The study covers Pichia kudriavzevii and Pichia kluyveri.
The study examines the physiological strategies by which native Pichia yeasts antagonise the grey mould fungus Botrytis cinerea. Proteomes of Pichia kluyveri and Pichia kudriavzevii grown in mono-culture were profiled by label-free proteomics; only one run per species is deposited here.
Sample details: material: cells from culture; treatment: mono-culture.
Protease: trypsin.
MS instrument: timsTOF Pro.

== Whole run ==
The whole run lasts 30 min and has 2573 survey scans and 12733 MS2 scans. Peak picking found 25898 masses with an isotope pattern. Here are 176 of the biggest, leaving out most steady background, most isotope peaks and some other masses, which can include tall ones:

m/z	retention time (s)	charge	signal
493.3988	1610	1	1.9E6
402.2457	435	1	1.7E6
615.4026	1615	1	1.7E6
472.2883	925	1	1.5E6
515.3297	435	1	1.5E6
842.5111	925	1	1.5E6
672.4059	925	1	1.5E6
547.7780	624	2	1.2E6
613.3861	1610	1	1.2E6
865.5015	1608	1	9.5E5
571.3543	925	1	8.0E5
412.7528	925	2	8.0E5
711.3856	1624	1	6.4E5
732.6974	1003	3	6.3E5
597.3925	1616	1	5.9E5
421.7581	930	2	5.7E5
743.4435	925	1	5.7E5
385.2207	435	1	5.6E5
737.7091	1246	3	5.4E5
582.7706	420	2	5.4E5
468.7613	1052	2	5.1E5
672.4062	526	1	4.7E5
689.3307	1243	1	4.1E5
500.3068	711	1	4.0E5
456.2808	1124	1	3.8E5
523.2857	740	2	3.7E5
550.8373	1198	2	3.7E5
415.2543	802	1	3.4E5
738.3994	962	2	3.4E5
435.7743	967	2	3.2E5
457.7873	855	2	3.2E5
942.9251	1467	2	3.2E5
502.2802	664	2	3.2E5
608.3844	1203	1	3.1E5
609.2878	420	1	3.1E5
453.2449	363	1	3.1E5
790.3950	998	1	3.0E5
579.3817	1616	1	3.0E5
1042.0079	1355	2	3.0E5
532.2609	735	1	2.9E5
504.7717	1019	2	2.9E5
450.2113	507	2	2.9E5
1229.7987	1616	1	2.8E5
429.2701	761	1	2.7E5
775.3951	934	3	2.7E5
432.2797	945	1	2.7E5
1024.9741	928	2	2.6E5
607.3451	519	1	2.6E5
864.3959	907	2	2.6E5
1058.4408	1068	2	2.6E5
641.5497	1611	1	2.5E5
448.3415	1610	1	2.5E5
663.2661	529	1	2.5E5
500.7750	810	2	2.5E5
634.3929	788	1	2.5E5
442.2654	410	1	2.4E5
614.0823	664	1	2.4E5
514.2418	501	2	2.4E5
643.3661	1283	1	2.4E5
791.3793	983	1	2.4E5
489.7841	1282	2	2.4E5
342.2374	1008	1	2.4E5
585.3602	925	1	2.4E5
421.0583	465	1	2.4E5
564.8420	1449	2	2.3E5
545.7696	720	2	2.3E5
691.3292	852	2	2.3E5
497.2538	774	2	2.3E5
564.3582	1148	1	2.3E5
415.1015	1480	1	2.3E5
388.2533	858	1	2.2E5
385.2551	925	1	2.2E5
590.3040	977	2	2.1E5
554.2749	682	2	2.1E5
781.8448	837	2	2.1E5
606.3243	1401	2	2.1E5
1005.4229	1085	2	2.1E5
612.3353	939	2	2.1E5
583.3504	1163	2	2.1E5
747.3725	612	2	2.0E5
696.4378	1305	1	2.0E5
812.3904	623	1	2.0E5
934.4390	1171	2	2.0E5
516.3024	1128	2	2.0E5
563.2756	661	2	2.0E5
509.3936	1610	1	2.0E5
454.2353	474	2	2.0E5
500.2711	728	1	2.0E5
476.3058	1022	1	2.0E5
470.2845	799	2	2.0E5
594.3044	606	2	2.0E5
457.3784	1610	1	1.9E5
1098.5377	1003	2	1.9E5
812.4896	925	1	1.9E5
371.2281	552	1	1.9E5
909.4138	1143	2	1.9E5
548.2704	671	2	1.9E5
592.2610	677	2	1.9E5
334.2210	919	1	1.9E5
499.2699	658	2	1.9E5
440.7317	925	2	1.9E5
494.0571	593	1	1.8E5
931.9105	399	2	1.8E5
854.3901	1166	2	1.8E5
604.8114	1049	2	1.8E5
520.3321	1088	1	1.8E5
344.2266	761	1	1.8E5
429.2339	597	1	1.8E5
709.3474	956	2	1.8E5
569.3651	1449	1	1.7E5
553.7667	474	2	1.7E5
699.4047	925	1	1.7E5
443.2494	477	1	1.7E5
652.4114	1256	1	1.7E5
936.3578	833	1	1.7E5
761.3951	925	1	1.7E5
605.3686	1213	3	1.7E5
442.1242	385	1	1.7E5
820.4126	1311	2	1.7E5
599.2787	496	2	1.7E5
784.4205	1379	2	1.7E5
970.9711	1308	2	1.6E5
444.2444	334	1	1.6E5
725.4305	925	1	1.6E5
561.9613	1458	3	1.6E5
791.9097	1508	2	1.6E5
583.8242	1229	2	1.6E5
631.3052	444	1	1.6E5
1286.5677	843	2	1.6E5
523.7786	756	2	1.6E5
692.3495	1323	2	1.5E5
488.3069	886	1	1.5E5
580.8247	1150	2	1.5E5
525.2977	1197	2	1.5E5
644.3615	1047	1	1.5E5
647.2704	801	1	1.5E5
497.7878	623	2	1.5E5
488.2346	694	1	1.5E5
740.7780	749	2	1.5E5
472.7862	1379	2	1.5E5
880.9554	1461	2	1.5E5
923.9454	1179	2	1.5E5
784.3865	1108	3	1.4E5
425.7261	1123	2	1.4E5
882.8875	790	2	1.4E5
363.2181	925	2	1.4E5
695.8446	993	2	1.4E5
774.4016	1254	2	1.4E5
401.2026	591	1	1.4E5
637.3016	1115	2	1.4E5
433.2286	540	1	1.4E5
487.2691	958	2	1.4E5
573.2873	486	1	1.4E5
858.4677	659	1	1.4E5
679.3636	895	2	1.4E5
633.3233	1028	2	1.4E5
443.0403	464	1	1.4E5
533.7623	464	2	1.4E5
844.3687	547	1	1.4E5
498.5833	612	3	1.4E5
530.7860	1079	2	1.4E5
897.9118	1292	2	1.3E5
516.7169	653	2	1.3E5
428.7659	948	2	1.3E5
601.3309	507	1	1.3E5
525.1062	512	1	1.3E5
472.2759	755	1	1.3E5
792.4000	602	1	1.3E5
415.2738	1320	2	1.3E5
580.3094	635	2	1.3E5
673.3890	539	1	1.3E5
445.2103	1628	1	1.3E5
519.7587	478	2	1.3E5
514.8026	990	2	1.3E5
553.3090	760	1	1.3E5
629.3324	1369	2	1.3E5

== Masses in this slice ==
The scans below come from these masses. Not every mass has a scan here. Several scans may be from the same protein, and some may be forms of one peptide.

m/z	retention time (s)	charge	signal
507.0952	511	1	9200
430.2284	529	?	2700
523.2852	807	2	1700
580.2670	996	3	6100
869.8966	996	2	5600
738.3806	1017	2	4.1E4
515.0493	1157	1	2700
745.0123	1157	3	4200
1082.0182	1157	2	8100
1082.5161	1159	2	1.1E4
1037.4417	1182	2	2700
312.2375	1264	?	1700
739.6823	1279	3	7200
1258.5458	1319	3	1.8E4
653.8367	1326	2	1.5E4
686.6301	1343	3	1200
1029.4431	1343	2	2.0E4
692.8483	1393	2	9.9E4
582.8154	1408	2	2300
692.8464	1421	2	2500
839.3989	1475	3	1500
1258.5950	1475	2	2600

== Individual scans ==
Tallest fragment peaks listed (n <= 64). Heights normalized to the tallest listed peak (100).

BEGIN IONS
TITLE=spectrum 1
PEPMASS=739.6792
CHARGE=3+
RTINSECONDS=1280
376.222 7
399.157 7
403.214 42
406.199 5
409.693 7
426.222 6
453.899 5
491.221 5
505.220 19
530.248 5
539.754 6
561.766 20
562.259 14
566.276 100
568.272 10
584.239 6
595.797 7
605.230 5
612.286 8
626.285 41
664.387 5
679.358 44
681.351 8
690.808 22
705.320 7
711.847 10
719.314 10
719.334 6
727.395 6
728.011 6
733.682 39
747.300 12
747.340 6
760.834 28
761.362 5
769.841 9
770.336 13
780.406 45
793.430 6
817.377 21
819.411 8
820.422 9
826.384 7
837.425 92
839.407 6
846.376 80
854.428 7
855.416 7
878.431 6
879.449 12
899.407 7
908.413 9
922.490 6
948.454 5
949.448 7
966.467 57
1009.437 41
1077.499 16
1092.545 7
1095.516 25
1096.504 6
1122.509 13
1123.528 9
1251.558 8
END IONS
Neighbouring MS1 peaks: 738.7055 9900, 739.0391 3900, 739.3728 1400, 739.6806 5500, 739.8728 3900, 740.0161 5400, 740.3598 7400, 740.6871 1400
Marked peaks: 566.276 = y4, 837.425 = y7, 846.376 = b9, 966.467 = y8, 780.406 = y6, 679.358 = y5, 403.214 = y3, 626.285 = b12 2+, 1009.437 = b10, 733.682 = p-H2O 3+, 760.834 = b15-H2O 2+, 1095.516 = y9, 690.808 = b13 2+, 817.377 = b16-H2O 2+, 561.766 = b11 2+, 505.220 = b10 2+, 1077.499 = y9-H2O, 1122.509 = b11, 770.336 = b15 2+ isotope, 747.300 = b8, 719.314 = b14 2+, 769.841 = b15 2+, 819.411 = y7-H2O, 1251.558 = b12, 595.797 = y10-H2O 2+, 826.384 = b16 2+, 376.222 = internal VYL, 949.448 = y8-NH3, 539.754 = y9-NH3 2+, 584.239 = b7, 948.454 = y8-H2O, 406.199 = internal YLE
Likeliest peptide: GAGSHSSYVYLEEGTLYPMR (confidence 0.99)
Protein: PA14 domain-containing protein (DAPK24_042050, A0AAV5R953)

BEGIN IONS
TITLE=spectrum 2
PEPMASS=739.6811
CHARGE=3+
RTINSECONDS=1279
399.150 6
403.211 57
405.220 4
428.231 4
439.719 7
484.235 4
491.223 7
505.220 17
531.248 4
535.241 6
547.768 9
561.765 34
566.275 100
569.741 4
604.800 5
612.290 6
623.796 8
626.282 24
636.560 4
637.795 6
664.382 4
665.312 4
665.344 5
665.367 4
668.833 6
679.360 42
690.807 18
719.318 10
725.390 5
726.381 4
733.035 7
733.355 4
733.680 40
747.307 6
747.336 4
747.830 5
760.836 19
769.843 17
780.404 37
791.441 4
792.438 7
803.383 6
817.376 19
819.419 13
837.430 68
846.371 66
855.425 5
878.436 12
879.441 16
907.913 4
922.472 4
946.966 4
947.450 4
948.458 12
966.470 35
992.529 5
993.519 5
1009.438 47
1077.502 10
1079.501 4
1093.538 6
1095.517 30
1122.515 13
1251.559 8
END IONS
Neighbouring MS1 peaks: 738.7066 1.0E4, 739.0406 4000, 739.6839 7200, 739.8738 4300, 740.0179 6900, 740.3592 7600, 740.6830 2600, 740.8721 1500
Same precursor as scan 1 and at about the same time. Shared peaks include that scan's b15 2+, y3, y4, y5, y6, y7, y8 and y9.
Marked peaks: 566.275 = y4, 837.430 = y7, 846.371 = b9, 403.211 = y3, 1009.438 = b10, 679.360 = y5, 733.680 = p-H2O 3+, 780.404 = y6, 966.470 = y8, 561.765 = b11 2+, 1095.517 = y9, 626.282 = b12 2+, 760.836 = b15-H2O 2+, 817.376 = b16-H2O 2+, 690.807 = b13 2+, 769.843 = b15 2+, 505.220 = b10 2+, 819.419 = y7-H2O, 1122.515 = b11, 948.458 = y8-H2O, 1077.502 = y9-H2O, 719.318 = b14 2+, 1251.559 = b12, 535.241 = internal YLEE, 747.307 = b8, 604.800 = y10 2+, 907.913 = b17 2+, 947.450 = b18-H2O 2+
Likeliest peptide: GAGSHSSYVYLEEGTLYPMR (confidence 0.99)
Protein: PA14 domain-containing protein (DAPK24_042050, A0AAV5R953)

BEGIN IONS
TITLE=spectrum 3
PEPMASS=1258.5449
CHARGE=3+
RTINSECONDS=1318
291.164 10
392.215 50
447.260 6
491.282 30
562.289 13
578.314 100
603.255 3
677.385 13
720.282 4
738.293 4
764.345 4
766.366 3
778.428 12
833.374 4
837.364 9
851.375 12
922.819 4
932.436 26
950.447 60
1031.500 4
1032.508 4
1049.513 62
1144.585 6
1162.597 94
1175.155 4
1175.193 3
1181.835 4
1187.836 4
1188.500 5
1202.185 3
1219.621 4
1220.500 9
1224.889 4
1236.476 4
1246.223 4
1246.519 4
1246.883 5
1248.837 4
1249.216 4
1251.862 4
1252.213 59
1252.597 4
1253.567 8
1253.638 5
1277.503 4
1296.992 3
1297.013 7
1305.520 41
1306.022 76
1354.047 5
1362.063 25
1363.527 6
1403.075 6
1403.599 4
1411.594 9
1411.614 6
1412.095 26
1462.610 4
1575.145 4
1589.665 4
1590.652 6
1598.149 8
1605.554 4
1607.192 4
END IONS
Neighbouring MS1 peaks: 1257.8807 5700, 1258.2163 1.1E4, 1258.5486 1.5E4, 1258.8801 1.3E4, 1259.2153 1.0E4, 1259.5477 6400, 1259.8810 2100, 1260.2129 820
Marked peaks: 578.314 = y6, 1049.513 = b10, 392.215 = y4, 491.282 = y5, 677.385 = y7, 778.428 = y8, 291.164 = y3, 837.364 = b8, 1354.047 = y26-H2O 2+, 1188.500 = y23-NH3 2+, 1032.508 = b10-H2O isotope, 720.282 = b7-H2O, 738.293 = b7, 1031.500 = b10-H2O
Likeliest peptide: VAYDDSSVVIGDC[+57.0215]VYENGSYNGNGQDGC[+57.0215]TVSVTSGK (confidence 0.70) or VAYDDSSVIVGDC[+57.0215]VYENGSYNGNGQDGC[+57.0215]TVSVTSGK (confidence 0.20)
Protein: Glucosidase (DAPK24_055130, A0AAV5RC91), if the peptide is right

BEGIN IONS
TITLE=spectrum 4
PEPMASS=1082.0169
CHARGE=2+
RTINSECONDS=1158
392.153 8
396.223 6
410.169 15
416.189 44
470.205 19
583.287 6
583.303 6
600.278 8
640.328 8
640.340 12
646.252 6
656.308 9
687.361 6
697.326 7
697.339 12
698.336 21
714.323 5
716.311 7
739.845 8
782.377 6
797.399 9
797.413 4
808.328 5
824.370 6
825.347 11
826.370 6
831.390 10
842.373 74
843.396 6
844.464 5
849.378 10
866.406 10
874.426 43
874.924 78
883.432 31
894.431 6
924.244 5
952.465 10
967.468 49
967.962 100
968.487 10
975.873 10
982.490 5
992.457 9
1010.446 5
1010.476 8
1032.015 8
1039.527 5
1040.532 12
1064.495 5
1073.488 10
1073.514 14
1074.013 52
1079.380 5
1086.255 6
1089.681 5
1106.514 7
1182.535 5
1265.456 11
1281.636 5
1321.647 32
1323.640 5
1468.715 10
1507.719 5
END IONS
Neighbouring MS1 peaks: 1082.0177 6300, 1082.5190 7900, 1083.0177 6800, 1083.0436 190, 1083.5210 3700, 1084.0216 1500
Marked peaks: 967.962 = y18 2+ isotope, 874.924 = y17 2+ isotope, 842.373 = b7, 967.468 = y18 2+, 416.189 = b3, 874.426 = y17 2+, 1321.647 = y13, 883.432 = y8, 470.205 = y3, 1073.514 = p-NH3 2+, 697.339 = y6, 825.347 = b7-NH3, 866.406 = y8-NH3, 992.457 = b9-H2O, 1010.476 = b9, 600.278 = b5, 1106.514 = b10-H2O, 782.377 = y15 2+, 824.370 = b7-H2O, 583.287 = y4, 1039.527 = y10, 982.490 = y9, 714.323 = b6
Likeliest peptide: TQWPSNQPANGVSVGGLYC[+57.0215]K (confidence 0.99)
Protein: Glucosidase (DAPK24_055130, A0AAV5RC91)

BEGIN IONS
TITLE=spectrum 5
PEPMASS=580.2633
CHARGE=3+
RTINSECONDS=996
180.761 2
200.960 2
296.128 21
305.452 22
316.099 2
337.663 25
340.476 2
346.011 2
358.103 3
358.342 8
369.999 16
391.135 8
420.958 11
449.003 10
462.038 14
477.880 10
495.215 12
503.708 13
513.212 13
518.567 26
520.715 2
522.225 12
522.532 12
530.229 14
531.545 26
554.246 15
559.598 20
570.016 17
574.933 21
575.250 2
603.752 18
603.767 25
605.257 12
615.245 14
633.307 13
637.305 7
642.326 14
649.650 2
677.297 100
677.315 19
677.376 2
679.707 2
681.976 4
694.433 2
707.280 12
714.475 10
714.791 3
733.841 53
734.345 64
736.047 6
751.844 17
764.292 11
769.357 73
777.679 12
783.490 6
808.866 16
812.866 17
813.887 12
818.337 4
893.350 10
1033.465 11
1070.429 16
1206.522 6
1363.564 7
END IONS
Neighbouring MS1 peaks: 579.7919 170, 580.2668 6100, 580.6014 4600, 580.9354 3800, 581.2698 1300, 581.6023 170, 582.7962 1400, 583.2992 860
Marked peaks: 677.297 = y10 2+, 769.357 = y12 2+, 734.345 = y11 2+ isotope, 733.841 = y11 2+, 603.767 = y9 2+, 812.866 = y13 2+, 530.229 = y8 2+, 1363.564 = b11, 1206.522 = y9
Likeliest peptide: NSALFFEHC[+57.0215]QEQTK (confidence 0.99)
Protein: PA14 domain-containing protein (DAPK24_042050, A0AAV5R953)

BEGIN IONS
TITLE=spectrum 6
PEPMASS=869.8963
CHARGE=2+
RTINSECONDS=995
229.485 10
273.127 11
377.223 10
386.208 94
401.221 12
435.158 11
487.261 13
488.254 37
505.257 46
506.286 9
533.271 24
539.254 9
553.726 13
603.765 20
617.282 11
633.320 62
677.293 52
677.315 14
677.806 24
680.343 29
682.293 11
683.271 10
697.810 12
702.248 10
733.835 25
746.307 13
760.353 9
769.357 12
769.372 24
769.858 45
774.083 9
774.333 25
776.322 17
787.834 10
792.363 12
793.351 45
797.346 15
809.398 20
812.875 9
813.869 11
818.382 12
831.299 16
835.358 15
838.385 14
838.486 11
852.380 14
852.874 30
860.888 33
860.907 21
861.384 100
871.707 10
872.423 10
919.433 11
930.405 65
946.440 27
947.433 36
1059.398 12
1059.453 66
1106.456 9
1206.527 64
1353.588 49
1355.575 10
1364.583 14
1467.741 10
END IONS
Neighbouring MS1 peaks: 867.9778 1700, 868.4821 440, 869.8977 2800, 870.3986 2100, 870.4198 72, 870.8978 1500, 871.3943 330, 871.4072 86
The same neutral mass as scan 5, in a different charge state and at about the same time. Recurring here: scan 5's y9, y9 2+, y10 2+, y11 2+, y12 2+ and y13 2+.
Marked peaks: 861.384 = p-NH3 2+, 386.208 = b4, 1059.453 = y8, 930.405 = y7, 1206.527 = y9, 633.320 = y5, 677.293 = y10 2+, 1353.588 = y10, 505.257 = y4, 793.351 = y6, 860.888 = p-H2O 2+, 680.343 = b6, 946.440 = b8, 733.835 = y11 2+, 533.271 = b5, 809.398 = b7, 603.765 = y9 2+, 776.322 = y6-NH3, 746.307 = b12 2+, 792.363 = b7-NH3, 769.357 = y12 2+, 682.293 = b11 2+, 787.834 = b13-H2O 2+, 812.875 = y13 2+, 760.353 = y12-H2O 2+, 1106.456 = b9
Likeliest peptide: NSALFFEHC[+57.0215]QEQTK (confidence 0.99)
Protein: PA14 domain-containing protein (DAPK24_042050, A0AAV5R953)

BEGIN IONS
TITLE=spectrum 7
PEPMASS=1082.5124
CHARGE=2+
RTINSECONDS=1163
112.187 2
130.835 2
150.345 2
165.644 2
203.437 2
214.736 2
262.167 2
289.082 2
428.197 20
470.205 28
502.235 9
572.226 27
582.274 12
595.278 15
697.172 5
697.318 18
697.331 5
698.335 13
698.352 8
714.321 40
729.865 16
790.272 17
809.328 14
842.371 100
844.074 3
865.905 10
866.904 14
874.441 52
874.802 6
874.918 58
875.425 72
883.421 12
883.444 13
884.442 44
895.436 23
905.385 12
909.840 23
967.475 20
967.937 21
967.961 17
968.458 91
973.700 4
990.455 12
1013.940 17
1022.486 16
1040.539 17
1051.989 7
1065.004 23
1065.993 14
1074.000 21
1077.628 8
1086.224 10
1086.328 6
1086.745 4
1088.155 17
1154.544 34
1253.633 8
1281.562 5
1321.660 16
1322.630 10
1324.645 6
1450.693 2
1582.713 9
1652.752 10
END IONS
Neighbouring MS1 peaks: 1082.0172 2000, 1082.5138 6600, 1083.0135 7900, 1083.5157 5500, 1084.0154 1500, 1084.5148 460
Marked peaks: 842.371 = b7, 875.425 = y17 2+ isotope, 874.918 = y17 2+, 714.321 = b6, 1154.544 = y11, 470.205 = y3, 1074.000 = p-NH3 2+, 967.961 = y18 2+, 1022.486 = y10-NH3, 595.278 = internal PSNQPA, 883.444 = y8, 582.274 = b5-H2O, 1322.630 = y13, 865.905 = y17-H2O 2+, 1281.562 = b12, 697.331 = y6, 1450.693 = y14
Likeliest peptide: TQWPSNQPAN[+0.9840]GVSVGGLYC[+57.0215]K (confidence 0.40) or none of these (confidence 0.60)
Protein: Glucosidase (DAPK24_055130, A0AAV5RC91), if the peptide is right

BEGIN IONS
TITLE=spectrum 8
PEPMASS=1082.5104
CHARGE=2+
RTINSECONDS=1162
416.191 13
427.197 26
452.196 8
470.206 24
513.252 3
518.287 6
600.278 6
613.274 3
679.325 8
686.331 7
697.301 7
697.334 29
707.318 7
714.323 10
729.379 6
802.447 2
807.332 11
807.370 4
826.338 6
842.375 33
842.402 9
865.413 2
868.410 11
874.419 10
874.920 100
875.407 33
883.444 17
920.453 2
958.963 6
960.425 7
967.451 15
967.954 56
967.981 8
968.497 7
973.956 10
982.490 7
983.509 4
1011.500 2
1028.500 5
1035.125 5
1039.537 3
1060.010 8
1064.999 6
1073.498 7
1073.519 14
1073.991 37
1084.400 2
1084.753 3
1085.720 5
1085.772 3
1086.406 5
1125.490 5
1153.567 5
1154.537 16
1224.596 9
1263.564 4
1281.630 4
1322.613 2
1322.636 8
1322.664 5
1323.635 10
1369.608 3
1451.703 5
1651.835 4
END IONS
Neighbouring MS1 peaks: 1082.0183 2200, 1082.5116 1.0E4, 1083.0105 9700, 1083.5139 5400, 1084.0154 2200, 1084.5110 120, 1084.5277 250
Relative to scan 4, the neutral mass is about 0.99 Da heavier. The peaks in common include that scan's b5, b6, b7, y3, y6, y8, y9 and y10. Moved by the same mass, divided by the ion's charge: that scan's y13 to 1322.636, y17 2+ to 874.920, y18 2+ to 967.954.
Marked peaks: 874.920 = y17 2+, 967.954 = y18 2+, 1073.991 = p-NH3 2+, 842.375 = b7, 697.334 = y6, 470.206 = y3, 883.444 = y8, 1154.537 = y11, 416.191 = b3, 1323.635 = y13 isotope, 714.323 = b6, 1322.636 = y13, 452.196 = y3-H2O, 1073.498 = p-H2O 2+, 982.490 = y9, 697.301 = b6-NH3, 958.963 = y18-H2O 2+, 600.278 = b5, 1125.490 = b10, 1263.564 = b12-H2O, 513.252 = b4, 1039.537 = y10, 865.413 = y8-H2O
Likeliest peptide: TQWPSNQPAN[+0.9840]GVSVGGLYC[+57.0215]K (confidence 0.70) or none of these (confidence 0.30)
Protein: Glucosidase (DAPK24_055130, A0AAV5RC91), if the peptide is right

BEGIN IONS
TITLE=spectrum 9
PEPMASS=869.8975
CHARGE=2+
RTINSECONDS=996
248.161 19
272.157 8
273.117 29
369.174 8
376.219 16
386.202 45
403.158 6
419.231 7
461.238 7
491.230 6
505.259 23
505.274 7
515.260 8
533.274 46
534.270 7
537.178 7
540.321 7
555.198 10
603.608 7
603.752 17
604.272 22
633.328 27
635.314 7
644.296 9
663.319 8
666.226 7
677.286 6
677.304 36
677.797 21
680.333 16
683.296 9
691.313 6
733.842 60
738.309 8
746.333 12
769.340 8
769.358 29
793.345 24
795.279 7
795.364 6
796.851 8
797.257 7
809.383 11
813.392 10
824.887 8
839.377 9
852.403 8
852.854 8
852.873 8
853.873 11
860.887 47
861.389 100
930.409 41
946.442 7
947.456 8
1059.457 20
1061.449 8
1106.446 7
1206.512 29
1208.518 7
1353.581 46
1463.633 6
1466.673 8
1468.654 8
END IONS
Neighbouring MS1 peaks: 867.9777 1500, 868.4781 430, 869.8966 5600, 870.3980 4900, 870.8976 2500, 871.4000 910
The same precursor as scan 6 and at about the same time. The peaks in common include that scan's y6, y7, y8, y9, y10, y10 2+, y11 2+ and y12 2+.
Marked peaks: 861.389 = p-NH3 2+, 733.842 = y11 2+, 860.887 = p-H2O 2+, 533.274 = b5, 1353.581 = y10, 386.202 = b4, 930.409 = y7, 677.304 = y10 2+, 769.358 = y12 2+, 273.117 = b3, 1206.512 = y9, 633.328 = y5, 793.345 = y6, 505.259 = y4, 1059.457 = y8, 248.161 = y2, 376.219 = y3, 680.333 = b6, 746.333 = b12 2+, 809.383 = b7, 555.198 = internal EHC[+57.0215]Q, 515.260 = b5-H2O, 1466.673 = y11, 369.174 = b4-NH3, 663.319 = b6-NH3, 796.851 = b13 2+, 946.442 = b8, 419.231 = internal SALF, 505.274 = a5
Likeliest peptide: NSALFFEHC[+57.0215]QEQTK (confidence 0.99)
Protein: PA14 domain-containing protein (DAPK24_042050, A0AAV5R953)

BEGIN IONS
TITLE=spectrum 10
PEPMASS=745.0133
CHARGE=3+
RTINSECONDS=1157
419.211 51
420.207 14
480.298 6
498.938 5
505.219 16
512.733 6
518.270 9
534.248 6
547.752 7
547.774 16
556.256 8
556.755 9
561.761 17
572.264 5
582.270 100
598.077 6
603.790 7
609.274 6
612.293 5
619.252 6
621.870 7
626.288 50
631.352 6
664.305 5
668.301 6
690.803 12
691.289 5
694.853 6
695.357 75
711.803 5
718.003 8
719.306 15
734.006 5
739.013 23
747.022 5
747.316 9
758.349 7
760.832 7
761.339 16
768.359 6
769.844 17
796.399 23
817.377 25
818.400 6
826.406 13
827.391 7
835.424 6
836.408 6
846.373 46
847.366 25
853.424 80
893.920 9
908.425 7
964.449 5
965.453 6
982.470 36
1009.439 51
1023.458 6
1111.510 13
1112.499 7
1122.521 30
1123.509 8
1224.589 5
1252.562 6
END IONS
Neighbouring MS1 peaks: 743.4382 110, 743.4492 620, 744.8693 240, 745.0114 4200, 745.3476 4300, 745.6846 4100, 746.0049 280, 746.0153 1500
Against scan 2, this peptide measures about 16.00 Da heavier. The peaks in common include scan 2's b10, b10 2+, b11, b11 2+, b12 2+, b13 2+, b14 2+ and b15 2+. Moved by the same mass: scan 2's y3 to 419.211, y4 to 582.270, y5 to 695.357, y6 to 796.399, y7 to 853.424.
Marked peaks: 582.270 = y4, 853.424 = y7, 695.357 = y5, 419.211 = y3, 1009.439 = b10, 626.288 = b12 2+, 846.373 = b9, 982.470 = y8, 1122.521 = b11, 817.377 = b16-H2O 2+, 796.399 = y6, 739.013 = p-H2O 3+, 561.761 = b11 2+, 769.844 = b15 2+, 505.219 = b10 2+, 719.306 = b14 2+, 1111.510 = y9, 690.803 = b13 2+, 518.270 = y4-CH4SO, 556.755 = y9 2+ isotope, 747.316 = b8, 556.256 = y9 2+, 547.752 = y9-NH3 2+, 760.832 = b15-H2O 2+, 603.790 = y10-H2O 2+, 631.352 = y5-CH4SO, 965.453 = y8-NH3, 836.408 = y7-NH3, 835.424 = y7-H2O, 964.449 = y8-H2O, 1224.589 = y10
Likeliest peptide: GAGSHSSYVYLEEGTLYPM[+15.9949]R (confidence 0.99)
Protein: PA14 domain-containing protein (DAPK24_042050, A0AAV5R953)

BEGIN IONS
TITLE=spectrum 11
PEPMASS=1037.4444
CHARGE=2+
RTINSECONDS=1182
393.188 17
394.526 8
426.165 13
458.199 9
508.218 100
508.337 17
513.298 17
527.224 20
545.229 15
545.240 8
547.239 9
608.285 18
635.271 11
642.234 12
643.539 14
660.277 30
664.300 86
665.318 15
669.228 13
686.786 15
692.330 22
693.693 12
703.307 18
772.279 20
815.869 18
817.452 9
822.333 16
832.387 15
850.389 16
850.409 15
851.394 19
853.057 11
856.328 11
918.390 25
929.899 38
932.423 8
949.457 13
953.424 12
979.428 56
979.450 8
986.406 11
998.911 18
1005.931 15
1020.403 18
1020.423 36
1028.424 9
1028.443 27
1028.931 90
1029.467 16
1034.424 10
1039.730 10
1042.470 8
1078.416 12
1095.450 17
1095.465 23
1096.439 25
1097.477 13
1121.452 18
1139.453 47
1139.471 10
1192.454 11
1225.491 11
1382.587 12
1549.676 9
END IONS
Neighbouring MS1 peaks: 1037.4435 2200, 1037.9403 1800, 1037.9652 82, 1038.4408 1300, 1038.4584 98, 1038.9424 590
Marked peaks: 508.218 = y4, 1028.931 = p-NH3 2+, 664.300 = y6, 979.428 = y8, 1139.453 = y9, 929.899 = y15 2+, 1028.443 = p-H2O 2+, 918.390 = b8-NH3, 527.224 = b5-H2O, 1121.452 = y9-H2O, 1095.450 = b9, 393.188 = y3, 850.389 = y7, 822.333 = b7, 545.229 = b5, 832.387 = y7-H2O, 1078.416 = b9-NH3, 458.199 = b4
Likeliest peptide: TNQNSNYLC[+57.0215]EWGVDM[+15.9949]AR (confidence 0.99)
Protein: Glucosidase (DAPK24_055130, A0AAV5RC91)

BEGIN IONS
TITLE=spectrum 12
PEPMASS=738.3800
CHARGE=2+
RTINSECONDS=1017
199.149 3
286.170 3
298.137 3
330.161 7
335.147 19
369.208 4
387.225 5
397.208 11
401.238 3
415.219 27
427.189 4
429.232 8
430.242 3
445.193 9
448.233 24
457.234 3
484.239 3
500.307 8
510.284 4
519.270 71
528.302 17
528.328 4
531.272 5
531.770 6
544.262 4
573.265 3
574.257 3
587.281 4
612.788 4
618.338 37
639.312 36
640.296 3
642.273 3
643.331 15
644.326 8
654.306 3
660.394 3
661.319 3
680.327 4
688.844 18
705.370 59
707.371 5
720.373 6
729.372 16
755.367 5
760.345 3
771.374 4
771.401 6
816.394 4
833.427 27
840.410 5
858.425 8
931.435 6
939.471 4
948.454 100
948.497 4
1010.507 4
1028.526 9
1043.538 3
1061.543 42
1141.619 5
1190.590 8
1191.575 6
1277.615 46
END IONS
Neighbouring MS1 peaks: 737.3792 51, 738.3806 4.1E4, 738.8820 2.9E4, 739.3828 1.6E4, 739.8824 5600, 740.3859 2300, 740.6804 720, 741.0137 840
Marked peaks: 948.454 = y8, 519.270 = y4, 705.370 = y6, 1277.615 = y11, 1061.543 = y9, 618.338 = y5, 639.312 = y11 2+, 415.219 = b4, 833.427 = y7, 448.233 = y3, 335.147 = y2, 688.844 = y12 2+, 528.302 = b5, 729.372 = p-H2O 2+, 643.331 = b6, 397.208 = b4-H2O, 1028.526 = b10, 445.193 = internal SEID, 858.425 = b8, 429.232 = internal VSEI, 1190.590 = y10, 500.307 = a5, 931.435 = y8-NH3, 531.770 = y9 2+ isotope, 531.272 = y9 2+, 387.225 = a4, 840.410 = b8-H2O, 1141.619 = b11, 680.327 = y12-NH3 2+, 816.394 = y7-NH3, 939.471 = b9-H2O, 587.281 = y10-NH3 2+, 1010.507 = b10-H2O, 1043.538 = y9-H2O
Likeliest peptide: VVSEIDQSVAIC[+57.0215]R (confidence 0.99)
Protein: Glucosidase (DAPK24_055130, A0AAV5RC91)

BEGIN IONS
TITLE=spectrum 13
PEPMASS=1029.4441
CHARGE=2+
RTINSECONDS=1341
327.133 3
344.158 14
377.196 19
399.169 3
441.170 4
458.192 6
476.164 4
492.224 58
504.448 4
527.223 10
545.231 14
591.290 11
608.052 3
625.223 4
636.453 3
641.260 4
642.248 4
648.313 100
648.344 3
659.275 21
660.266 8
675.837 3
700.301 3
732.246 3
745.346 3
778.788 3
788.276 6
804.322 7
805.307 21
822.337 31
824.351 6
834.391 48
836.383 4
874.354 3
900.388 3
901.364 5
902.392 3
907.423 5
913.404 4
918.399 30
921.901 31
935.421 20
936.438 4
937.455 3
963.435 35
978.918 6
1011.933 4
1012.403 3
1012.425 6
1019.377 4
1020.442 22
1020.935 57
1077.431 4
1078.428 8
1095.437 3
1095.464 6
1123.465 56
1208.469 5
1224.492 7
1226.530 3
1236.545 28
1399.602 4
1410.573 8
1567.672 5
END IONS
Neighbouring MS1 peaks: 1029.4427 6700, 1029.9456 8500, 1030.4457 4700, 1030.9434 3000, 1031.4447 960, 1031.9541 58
Compared with scan 11, the neutral mass is about 16.00 Da lighter. Recurring here: scan 11's b5 and b7. Shifted by that mass: scan 11's y3 to 377.196, y4 to 492.224, y6 to 648.313, y7 to 834.391, y8 to 963.435.
Marked peaks: 648.313 = y6, 492.224 = y4, 1020.935 = p-NH3 2+, 1123.465 = y9, 834.391 = y7, 963.435 = y8, 822.337 = b7, 921.901 = y15 2+, 918.399 = b8-NH3, 1236.545 = y10, 1020.442 = p-H2O 2+, 805.307 = b7-NH3, 659.275 = b6, 935.421 = b8, 377.196 = y3, 545.231 = b5, 344.158 = b3, 591.290 = y5, 527.223 = b5-H2O, 1410.573 = b11, 1078.428 = b9-NH3, 804.322 = b7-H2O, 1224.492 = b10, 978.918 = y16 2+, 907.423 = a8, 441.170 = b4-NH3, 641.260 = b6-H2O, 1077.431 = b9-H2O, 642.248 = b6-NH3, 1399.602 = y11, 327.133 = b3-NH3
Likeliest peptide: TNQNSNYLC[+57.0215]EWGVDMAR (confidence 0.99)
Protein: Glucosidase (DAPK24_055130, A0AAV5RC91)

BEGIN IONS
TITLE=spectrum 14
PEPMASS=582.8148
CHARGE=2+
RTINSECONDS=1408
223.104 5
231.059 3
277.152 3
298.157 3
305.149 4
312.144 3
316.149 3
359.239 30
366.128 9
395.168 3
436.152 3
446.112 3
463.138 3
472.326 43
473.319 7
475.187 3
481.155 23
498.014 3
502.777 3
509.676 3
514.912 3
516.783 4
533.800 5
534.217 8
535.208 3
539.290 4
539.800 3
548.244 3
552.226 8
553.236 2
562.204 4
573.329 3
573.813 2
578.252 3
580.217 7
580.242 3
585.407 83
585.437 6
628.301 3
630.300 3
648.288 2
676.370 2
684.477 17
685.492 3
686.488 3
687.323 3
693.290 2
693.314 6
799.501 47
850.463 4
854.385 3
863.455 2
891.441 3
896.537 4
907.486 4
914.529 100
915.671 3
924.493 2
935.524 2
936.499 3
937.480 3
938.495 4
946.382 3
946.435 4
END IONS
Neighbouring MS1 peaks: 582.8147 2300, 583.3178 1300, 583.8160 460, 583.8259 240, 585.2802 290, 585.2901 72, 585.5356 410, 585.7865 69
Marked peaks: 914.529 = y8, 585.407 = y5, 799.501 = y7, 472.326 = y4, 359.239 = y3, 481.155 = b4, 684.477 = y6, 366.128 = b3, 693.314 = b6, 223.104 = a2, 231.059 = internal DD, 573.813 = p-H2O 2+
Likeliest peptide: SYDDVLIALR (confidence 0.99)
Protein: PA14 domain-containing protein (DAPK24_042050, A0AAV5R953)

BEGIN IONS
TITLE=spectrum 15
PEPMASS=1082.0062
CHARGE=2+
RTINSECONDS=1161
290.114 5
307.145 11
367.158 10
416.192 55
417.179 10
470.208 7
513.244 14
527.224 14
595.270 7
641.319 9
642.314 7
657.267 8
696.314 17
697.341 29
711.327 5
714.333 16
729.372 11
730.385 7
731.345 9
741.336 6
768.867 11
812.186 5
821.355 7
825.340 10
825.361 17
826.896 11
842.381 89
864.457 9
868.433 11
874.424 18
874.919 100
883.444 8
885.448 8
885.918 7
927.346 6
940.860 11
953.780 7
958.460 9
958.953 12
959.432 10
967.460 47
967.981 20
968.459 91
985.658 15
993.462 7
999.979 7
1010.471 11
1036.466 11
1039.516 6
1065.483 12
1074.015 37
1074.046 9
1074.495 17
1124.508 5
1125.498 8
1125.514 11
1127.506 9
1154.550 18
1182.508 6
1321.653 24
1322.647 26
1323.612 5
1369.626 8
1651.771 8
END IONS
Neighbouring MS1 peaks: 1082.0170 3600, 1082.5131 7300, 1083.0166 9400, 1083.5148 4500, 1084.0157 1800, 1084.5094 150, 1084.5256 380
The same precursor as scan 4 and at about the same time. Recurring here: scan 4's b9, y3, y6, y8, y10, y13, y17 2+ and y18 2+.
Marked peaks: 842.381 = b7, 416.192 = b3, 967.460 = y18 2+, 697.341 = y6, 1322.647 = y13 isotope, 1321.653 = y13, 874.424 = y17 2+, 696.314 = b6-H2O, 825.361 = b7-NH3, 714.333 = b6, 513.244 = b4, 958.953 = y18-NH3 2+, 1010.471 = b9, 307.145 = y2, 958.460 = y18-H2O 2+, 883.444 = y8, 470.208 = y3, 993.462 = b9-NH3, 1039.516 = y10, 290.114 = y2-NH3, 1124.508 = b10
Likeliest peptide: TQWPSNQPANGVSVGGLYC[+57.0215]K (confidence 0.90)
Protein: Glucosidase (DAPK24_055130, A0AAV5RC91)

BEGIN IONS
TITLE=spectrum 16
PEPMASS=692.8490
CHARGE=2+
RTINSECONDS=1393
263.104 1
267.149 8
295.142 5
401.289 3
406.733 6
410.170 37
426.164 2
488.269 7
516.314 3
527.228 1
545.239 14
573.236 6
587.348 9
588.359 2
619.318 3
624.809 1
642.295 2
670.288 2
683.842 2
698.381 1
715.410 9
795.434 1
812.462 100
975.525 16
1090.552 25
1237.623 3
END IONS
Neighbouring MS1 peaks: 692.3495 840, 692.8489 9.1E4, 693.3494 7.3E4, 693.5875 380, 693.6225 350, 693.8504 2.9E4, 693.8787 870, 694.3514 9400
Marked peaks: 812.462 = y7, 410.170 = b3, 1090.552 = y9, 975.525 = y8, 545.239 = a4, 587.348 = y5, 715.410 = y6, 267.149 = a2, 488.269 = y8 2+, 406.733 = y7 2+, 573.236 = b4, 295.142 = b2, 619.318 = y10 2+, 516.314 = y4, 401.289 = y3, 1237.623 = y10, 670.288 = b5, 683.842 = p-H2O 2+, 642.295 = a5, 426.164 = internal FDY, 263.104 = internal FD, 795.434 = y7-NH3, 698.381 = y6-NH3
Likeliest peptide: FFDYPQADLIR (confidence 0.99)
Protein: PA14 domain-containing protein (DAPK24_042050, A0AAV5R953)

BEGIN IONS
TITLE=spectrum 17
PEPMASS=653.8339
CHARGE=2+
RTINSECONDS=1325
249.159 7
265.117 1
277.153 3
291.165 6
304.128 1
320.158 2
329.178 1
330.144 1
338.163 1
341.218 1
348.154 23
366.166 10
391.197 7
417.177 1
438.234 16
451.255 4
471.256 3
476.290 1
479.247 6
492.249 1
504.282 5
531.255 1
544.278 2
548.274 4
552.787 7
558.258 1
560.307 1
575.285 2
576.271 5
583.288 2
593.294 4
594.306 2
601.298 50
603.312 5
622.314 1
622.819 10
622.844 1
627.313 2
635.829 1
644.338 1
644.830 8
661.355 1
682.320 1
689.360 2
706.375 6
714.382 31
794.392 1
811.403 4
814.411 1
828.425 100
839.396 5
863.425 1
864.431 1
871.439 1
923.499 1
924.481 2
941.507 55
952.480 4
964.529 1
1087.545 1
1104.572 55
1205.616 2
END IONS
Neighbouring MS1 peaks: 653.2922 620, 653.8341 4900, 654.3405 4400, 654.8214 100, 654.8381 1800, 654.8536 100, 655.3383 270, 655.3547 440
Marked peaks: 828.425 = y7, 1104.572 = y9, 941.507 = y8, 601.298 = y5, 714.382 = y6, 348.154 = b3-H2O, 438.234 = y4, 366.166 = b3, 644.830 = p-H2O 2+, 552.787 = y9 2+, 391.197 = internal YIN, 249.159 = internal YI-CO, 479.247 = b4, 706.375 = b6, 291.165 = y3, 576.271 = b5-NH3, 504.282 = internal YINI, 603.312 = y10 2+, 451.255 = a4, 593.294 = b5, 811.403 = y7-NH3, 471.256 = y8 2+, 277.153 = internal YI, 1205.616 = y10, 575.285 = b5-H2O, 544.278 = y9-NH3 2+, 583.288 = y5-H2O, 924.481 = y8-NH3, 594.306 = y10-H2O 2+, 265.117 = internal TY, 923.499 = y8-H2O, 341.218 = internal INI, 1087.545 = y9-NH3
Likeliest peptide: TTYINIYFGSK (confidence 0.99)
Protein: PA14 domain-containing protein (DAPK24_042050, A0AAV5R953)

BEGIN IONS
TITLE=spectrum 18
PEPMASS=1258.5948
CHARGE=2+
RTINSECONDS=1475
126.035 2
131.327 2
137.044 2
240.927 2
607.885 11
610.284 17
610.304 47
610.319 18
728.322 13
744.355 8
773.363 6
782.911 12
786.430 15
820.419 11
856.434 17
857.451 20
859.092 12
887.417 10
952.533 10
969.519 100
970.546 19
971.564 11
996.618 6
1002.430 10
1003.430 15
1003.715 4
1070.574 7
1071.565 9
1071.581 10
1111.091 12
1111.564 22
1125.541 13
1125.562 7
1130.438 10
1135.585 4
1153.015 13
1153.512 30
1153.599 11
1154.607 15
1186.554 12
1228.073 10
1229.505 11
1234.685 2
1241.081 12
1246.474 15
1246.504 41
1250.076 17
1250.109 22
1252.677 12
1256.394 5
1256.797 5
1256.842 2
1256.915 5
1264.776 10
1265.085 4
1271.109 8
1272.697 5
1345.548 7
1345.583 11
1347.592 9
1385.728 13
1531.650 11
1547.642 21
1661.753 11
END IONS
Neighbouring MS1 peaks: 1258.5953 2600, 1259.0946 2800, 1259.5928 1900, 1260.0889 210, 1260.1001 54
Marked peaks: 969.519 = b10, 610.304 = y4, 1246.504 = y9, 1547.642 = y12, 1250.076 = p-NH3 2+, 856.434 = b9, 1154.607 = b12-H2O isotope, 1385.728 = b14, 1252.677 = b13-H2O, 1345.583 = y10, 1153.599 = b12-H2O, 887.417 = y6, 1002.430 = y7, 1071.581 = b11 isotope, 1070.574 = b11, 773.363 = y5
Likeliest peptide: IVGAGSEELLTTVDEDNYYNWK (confidence 0.90)
Protein: Glucosidase (DAPK24_055130, A0AAV5RC91)

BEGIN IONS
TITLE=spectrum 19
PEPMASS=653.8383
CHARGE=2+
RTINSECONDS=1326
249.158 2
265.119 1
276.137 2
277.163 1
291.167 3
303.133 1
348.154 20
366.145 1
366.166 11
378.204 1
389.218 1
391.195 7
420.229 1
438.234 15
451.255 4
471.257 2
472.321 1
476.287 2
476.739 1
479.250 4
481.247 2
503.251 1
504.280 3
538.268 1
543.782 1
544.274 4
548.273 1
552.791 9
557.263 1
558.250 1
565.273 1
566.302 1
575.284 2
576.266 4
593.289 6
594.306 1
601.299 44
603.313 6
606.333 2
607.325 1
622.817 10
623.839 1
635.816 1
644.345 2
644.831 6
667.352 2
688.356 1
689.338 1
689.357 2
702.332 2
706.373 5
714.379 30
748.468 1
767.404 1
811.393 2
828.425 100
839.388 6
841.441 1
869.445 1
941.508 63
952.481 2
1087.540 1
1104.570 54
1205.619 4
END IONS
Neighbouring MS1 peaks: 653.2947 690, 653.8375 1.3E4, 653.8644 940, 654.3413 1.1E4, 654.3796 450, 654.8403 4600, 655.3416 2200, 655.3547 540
The same precursor as scan 17 and at about the same time. The peaks in common include scan 17's y6, y7, y8, y8 2+, y9, y9 2+, y10 and y10 2+.
Marked peaks: 828.425 = y7, 941.508 = y8, 1104.570 = y9, 601.299 = y5, 714.379 = y6, 348.154 = b3-H2O, 438.234 = y4, 366.166 = b3, 552.791 = y9 2+, 391.195 = internal YIN, 644.831 = p-H2O 2+, 603.313 = y10 2+, 593.289 = b5, 706.373 = b6, 451.255 = a4, 479.250 = b4, 1205.619 = y10, 576.266 = b5-NH3, 544.274 = y9-NH3 2+, 504.280 = internal YINI, 291.167 = y3, 811.393 = y7-NH3, 575.284 = b5-H2O, 471.257 = y8 2+, 481.247 = internal IYFG, 1087.540 = y9-NH3, 543.782 = y9-H2O 2+, 538.268 = internal NIYF, 869.445 = b7, 265.119 = internal TY, 841.441 = a7, 594.306 = y10-H2O 2+, 378.204 = internal TYI, 420.229 = y4-H2O
Likeliest peptide: TTYINIYFGSK (confidence 0.99)
Protein: PA14 domain-containing protein (DAPK24_042050, A0AAV5R953)

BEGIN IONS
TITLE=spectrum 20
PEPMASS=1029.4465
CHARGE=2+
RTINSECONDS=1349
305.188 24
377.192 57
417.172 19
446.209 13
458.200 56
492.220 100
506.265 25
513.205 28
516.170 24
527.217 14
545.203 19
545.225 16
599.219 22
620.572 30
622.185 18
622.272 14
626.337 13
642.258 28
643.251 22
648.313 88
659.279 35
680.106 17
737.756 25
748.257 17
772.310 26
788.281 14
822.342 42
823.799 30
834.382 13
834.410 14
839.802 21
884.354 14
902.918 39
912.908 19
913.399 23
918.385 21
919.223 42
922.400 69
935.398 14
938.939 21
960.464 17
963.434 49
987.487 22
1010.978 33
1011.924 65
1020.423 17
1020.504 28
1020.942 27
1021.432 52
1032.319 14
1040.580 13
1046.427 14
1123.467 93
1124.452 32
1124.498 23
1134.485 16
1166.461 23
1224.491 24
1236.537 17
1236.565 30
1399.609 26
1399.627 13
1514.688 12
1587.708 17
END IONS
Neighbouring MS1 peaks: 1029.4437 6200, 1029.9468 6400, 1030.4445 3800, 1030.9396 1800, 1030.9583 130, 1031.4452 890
The same precursor as scan 13 and at about the same time. Recurring here: scan 13's y3, y4, y6, y7, y8, y9, y10 and y11.
Marked peaks: 492.220 = y4, 1123.467 = y9, 648.313 = y6, 377.192 = y3, 458.200 = b4, 963.434 = y8, 822.342 = b7, 659.279 = b6, 642.258 = b6-NH3, 1020.942 = p-NH3 2+, 1399.609 = y11, 1224.491 = b10, 913.399 = y15-NH3 2+, 918.385 = b8-NH3, 912.908 = y15-H2O 2+, 1236.537 = y10, 1020.423 = p-H2O 2+, 545.225 = b5, 527.217 = b5-H2O, 834.382 = y7
Likeliest peptide: TNQNSNYLC[+57.0215]EWGVDMAR (confidence 0.99)
Protein: Glucosidase (DAPK24_055130, A0AAV5RC91)

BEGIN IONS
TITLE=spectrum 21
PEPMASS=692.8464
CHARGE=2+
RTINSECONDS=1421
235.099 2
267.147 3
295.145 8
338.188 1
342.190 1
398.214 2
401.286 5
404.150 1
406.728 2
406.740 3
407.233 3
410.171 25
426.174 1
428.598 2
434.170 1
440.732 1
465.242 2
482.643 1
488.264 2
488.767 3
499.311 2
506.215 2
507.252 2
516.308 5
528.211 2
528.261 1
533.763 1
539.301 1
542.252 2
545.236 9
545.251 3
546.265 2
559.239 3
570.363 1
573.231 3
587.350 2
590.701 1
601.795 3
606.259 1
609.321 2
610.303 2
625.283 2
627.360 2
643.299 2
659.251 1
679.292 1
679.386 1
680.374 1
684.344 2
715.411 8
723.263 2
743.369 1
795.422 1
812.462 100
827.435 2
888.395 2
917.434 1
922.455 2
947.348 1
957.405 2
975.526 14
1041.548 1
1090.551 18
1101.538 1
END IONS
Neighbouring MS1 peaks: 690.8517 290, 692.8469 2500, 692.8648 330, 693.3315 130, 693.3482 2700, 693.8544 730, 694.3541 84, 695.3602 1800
Same precursor as scan 16 and at about the same time. Recurring here: that scan's y4, y5, y6, y7, y7 2+, y8, y8 2+ and y9.
Marked peaks: 812.462 = y7, 410.171 = b3, 1090.551 = y9, 975.526 = y8, 545.236 = a4, 715.411 = y6, 295.145 = b2, 516.308 = y4, 401.286 = y3, 267.147 = a2, 573.231 = b4, 406.740 = y7 2+, 587.350 = y5, 488.264 = y8 2+, 610.303 = y10-H2O 2+, 398.214 = y7-NH3 2+, 684.344 = p-NH3 2+, 795.422 = y7-NH3
Likeliest peptide: FFDYPQADLIR (confidence 0.99)
Protein: PA14 domain-containing protein (DAPK24_042050, A0AAV5R953)

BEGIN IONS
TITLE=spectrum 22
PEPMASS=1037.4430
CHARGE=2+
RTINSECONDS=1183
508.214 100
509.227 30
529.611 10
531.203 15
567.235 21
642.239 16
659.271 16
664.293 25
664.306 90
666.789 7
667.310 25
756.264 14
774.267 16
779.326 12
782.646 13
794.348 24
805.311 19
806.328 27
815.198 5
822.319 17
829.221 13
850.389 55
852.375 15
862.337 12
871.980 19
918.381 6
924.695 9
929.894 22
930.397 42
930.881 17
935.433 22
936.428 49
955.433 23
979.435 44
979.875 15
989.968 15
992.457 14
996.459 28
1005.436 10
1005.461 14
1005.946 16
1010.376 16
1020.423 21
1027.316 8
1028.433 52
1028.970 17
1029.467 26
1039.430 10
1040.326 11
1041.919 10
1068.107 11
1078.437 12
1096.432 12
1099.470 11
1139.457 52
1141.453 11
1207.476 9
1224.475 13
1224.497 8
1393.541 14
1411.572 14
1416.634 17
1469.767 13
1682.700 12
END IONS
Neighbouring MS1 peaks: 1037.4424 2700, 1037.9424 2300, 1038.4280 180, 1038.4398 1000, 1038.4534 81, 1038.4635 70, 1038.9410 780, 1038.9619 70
The same precursor as scan 11 and at about the same time. The peaks in common include that scan's y4, y6, y7, y8, y9 and y15 2+.
Marked peaks: 508.214 = y4, 664.306 = y6, 850.389 = y7, 1028.433 = p-H2O 2+, 1139.457 = y9, 979.435 = y8, 930.397 = y15 2+ isotope, 935.433 = b8, 929.894 = y15 2+, 805.311 = b7-NH3, 659.271 = b6, 642.239 = b6-NH3, 1005.946 = p-CH4SO 2+ isotope, 1393.541 = b11-NH3, 1078.437 = b9-NH3, 1005.436 = p-CH4SO 2+, 1207.476 = b10-NH3, 1224.497 = b10, 918.381 = b8-NH3
Likeliest peptide: TNQNSNYLC[+57.0215]EWGVDM[+15.9949]AR (confidence 0.90)
Protein: Glucosidase (DAPK24_055130, A0AAV5RC91)

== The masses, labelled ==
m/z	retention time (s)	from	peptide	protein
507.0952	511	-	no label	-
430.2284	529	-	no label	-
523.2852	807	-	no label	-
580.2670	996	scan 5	NSALFFEHC[+57.0215]QEQTK	PA14 domain-containing protein (A0AAV5R953)
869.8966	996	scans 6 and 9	NSALFFEHC[+57.0215]QEQTK	PA14 domain-containing protein (A0AAV5R953)
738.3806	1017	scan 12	VVSEIDQSVAIC[+57.0215]R	Glucosidase (A0AAV5RC91)
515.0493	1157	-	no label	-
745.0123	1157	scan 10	GAGSHSSYVYLEEGTLYPM[+15.9949]R	PA14 domain-containing protein (A0AAV5R953)
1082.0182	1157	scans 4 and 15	TQWPSNQPANGVSVGGLYC[+57.0215]K	Glucosidase (A0AAV5RC91)
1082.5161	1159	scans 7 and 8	TQWPSNQPAN[+0.9840]GVSVGGLYC[+57.0215]K (uncertain)	Glucosidase (A0AAV5RC91), if the peptide is right
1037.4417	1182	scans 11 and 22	TNQNSNYLC[+57.0215]EWGVDM[+15.9949]AR	Glucosidase (A0AAV5RC91)
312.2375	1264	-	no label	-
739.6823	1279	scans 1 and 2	GAGSHSSYVYLEEGTLYPMR	PA14 domain-containing protein (A0AAV5R953)
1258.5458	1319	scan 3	VAYDDSSVVIGDC[+57.0215]VYENGSYNGNGQDGC[+57.0215]TVSVTSGK (uncertain)	Glucosidase (A0AAV5RC91), if the peptide is right
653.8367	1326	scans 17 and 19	TTYINIYFGSK	PA14 domain-containing protein (A0AAV5R953)
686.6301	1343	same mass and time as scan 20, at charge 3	TNQNSNYLC[+57.0215]EWGVDMAR	Glucosidase (A0AAV5RC91)
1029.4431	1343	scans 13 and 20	TNQNSNYLC[+57.0215]EWGVDMAR	Glucosidase (A0AAV5RC91)
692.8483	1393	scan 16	FFDYPQADLIR	PA14 domain-containing protein (A0AAV5R953)
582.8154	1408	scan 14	SYDDVLIALR	PA14 domain-containing protein (A0AAV5R953)
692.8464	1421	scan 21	FFDYPQADLIR	PA14 domain-containing protein (A0AAV5R953)
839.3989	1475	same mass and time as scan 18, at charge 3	IVGAGSEELLTTVDEDNYYNWK	Glucosidase (A0AAV5RC91)
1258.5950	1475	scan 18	IVGAGSEELLTTVDEDNYYNWK	Glucosidase (A0AAV5RC91)

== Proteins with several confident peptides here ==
- Scans 1, 2, 5, 6, 9, 10, 14, 16, 17, 19 and 21: 5 peptides of PA14 domain-containing protein (DAPK24_042050, A0AAV5R953). These scans cover residues 50-60, 157-197 and 472-485 of its 544 residues.
- Scans 4, 11, 12, 13, 15, 18, 20 and 22: 4 peptides of Glucosidase (DAPK24_055130, A0AAV5RC91). These scans cover residues 199-218, 225-254 and 268-289 of its 399 residues. Scans 3, 7 and 8 may belong here too.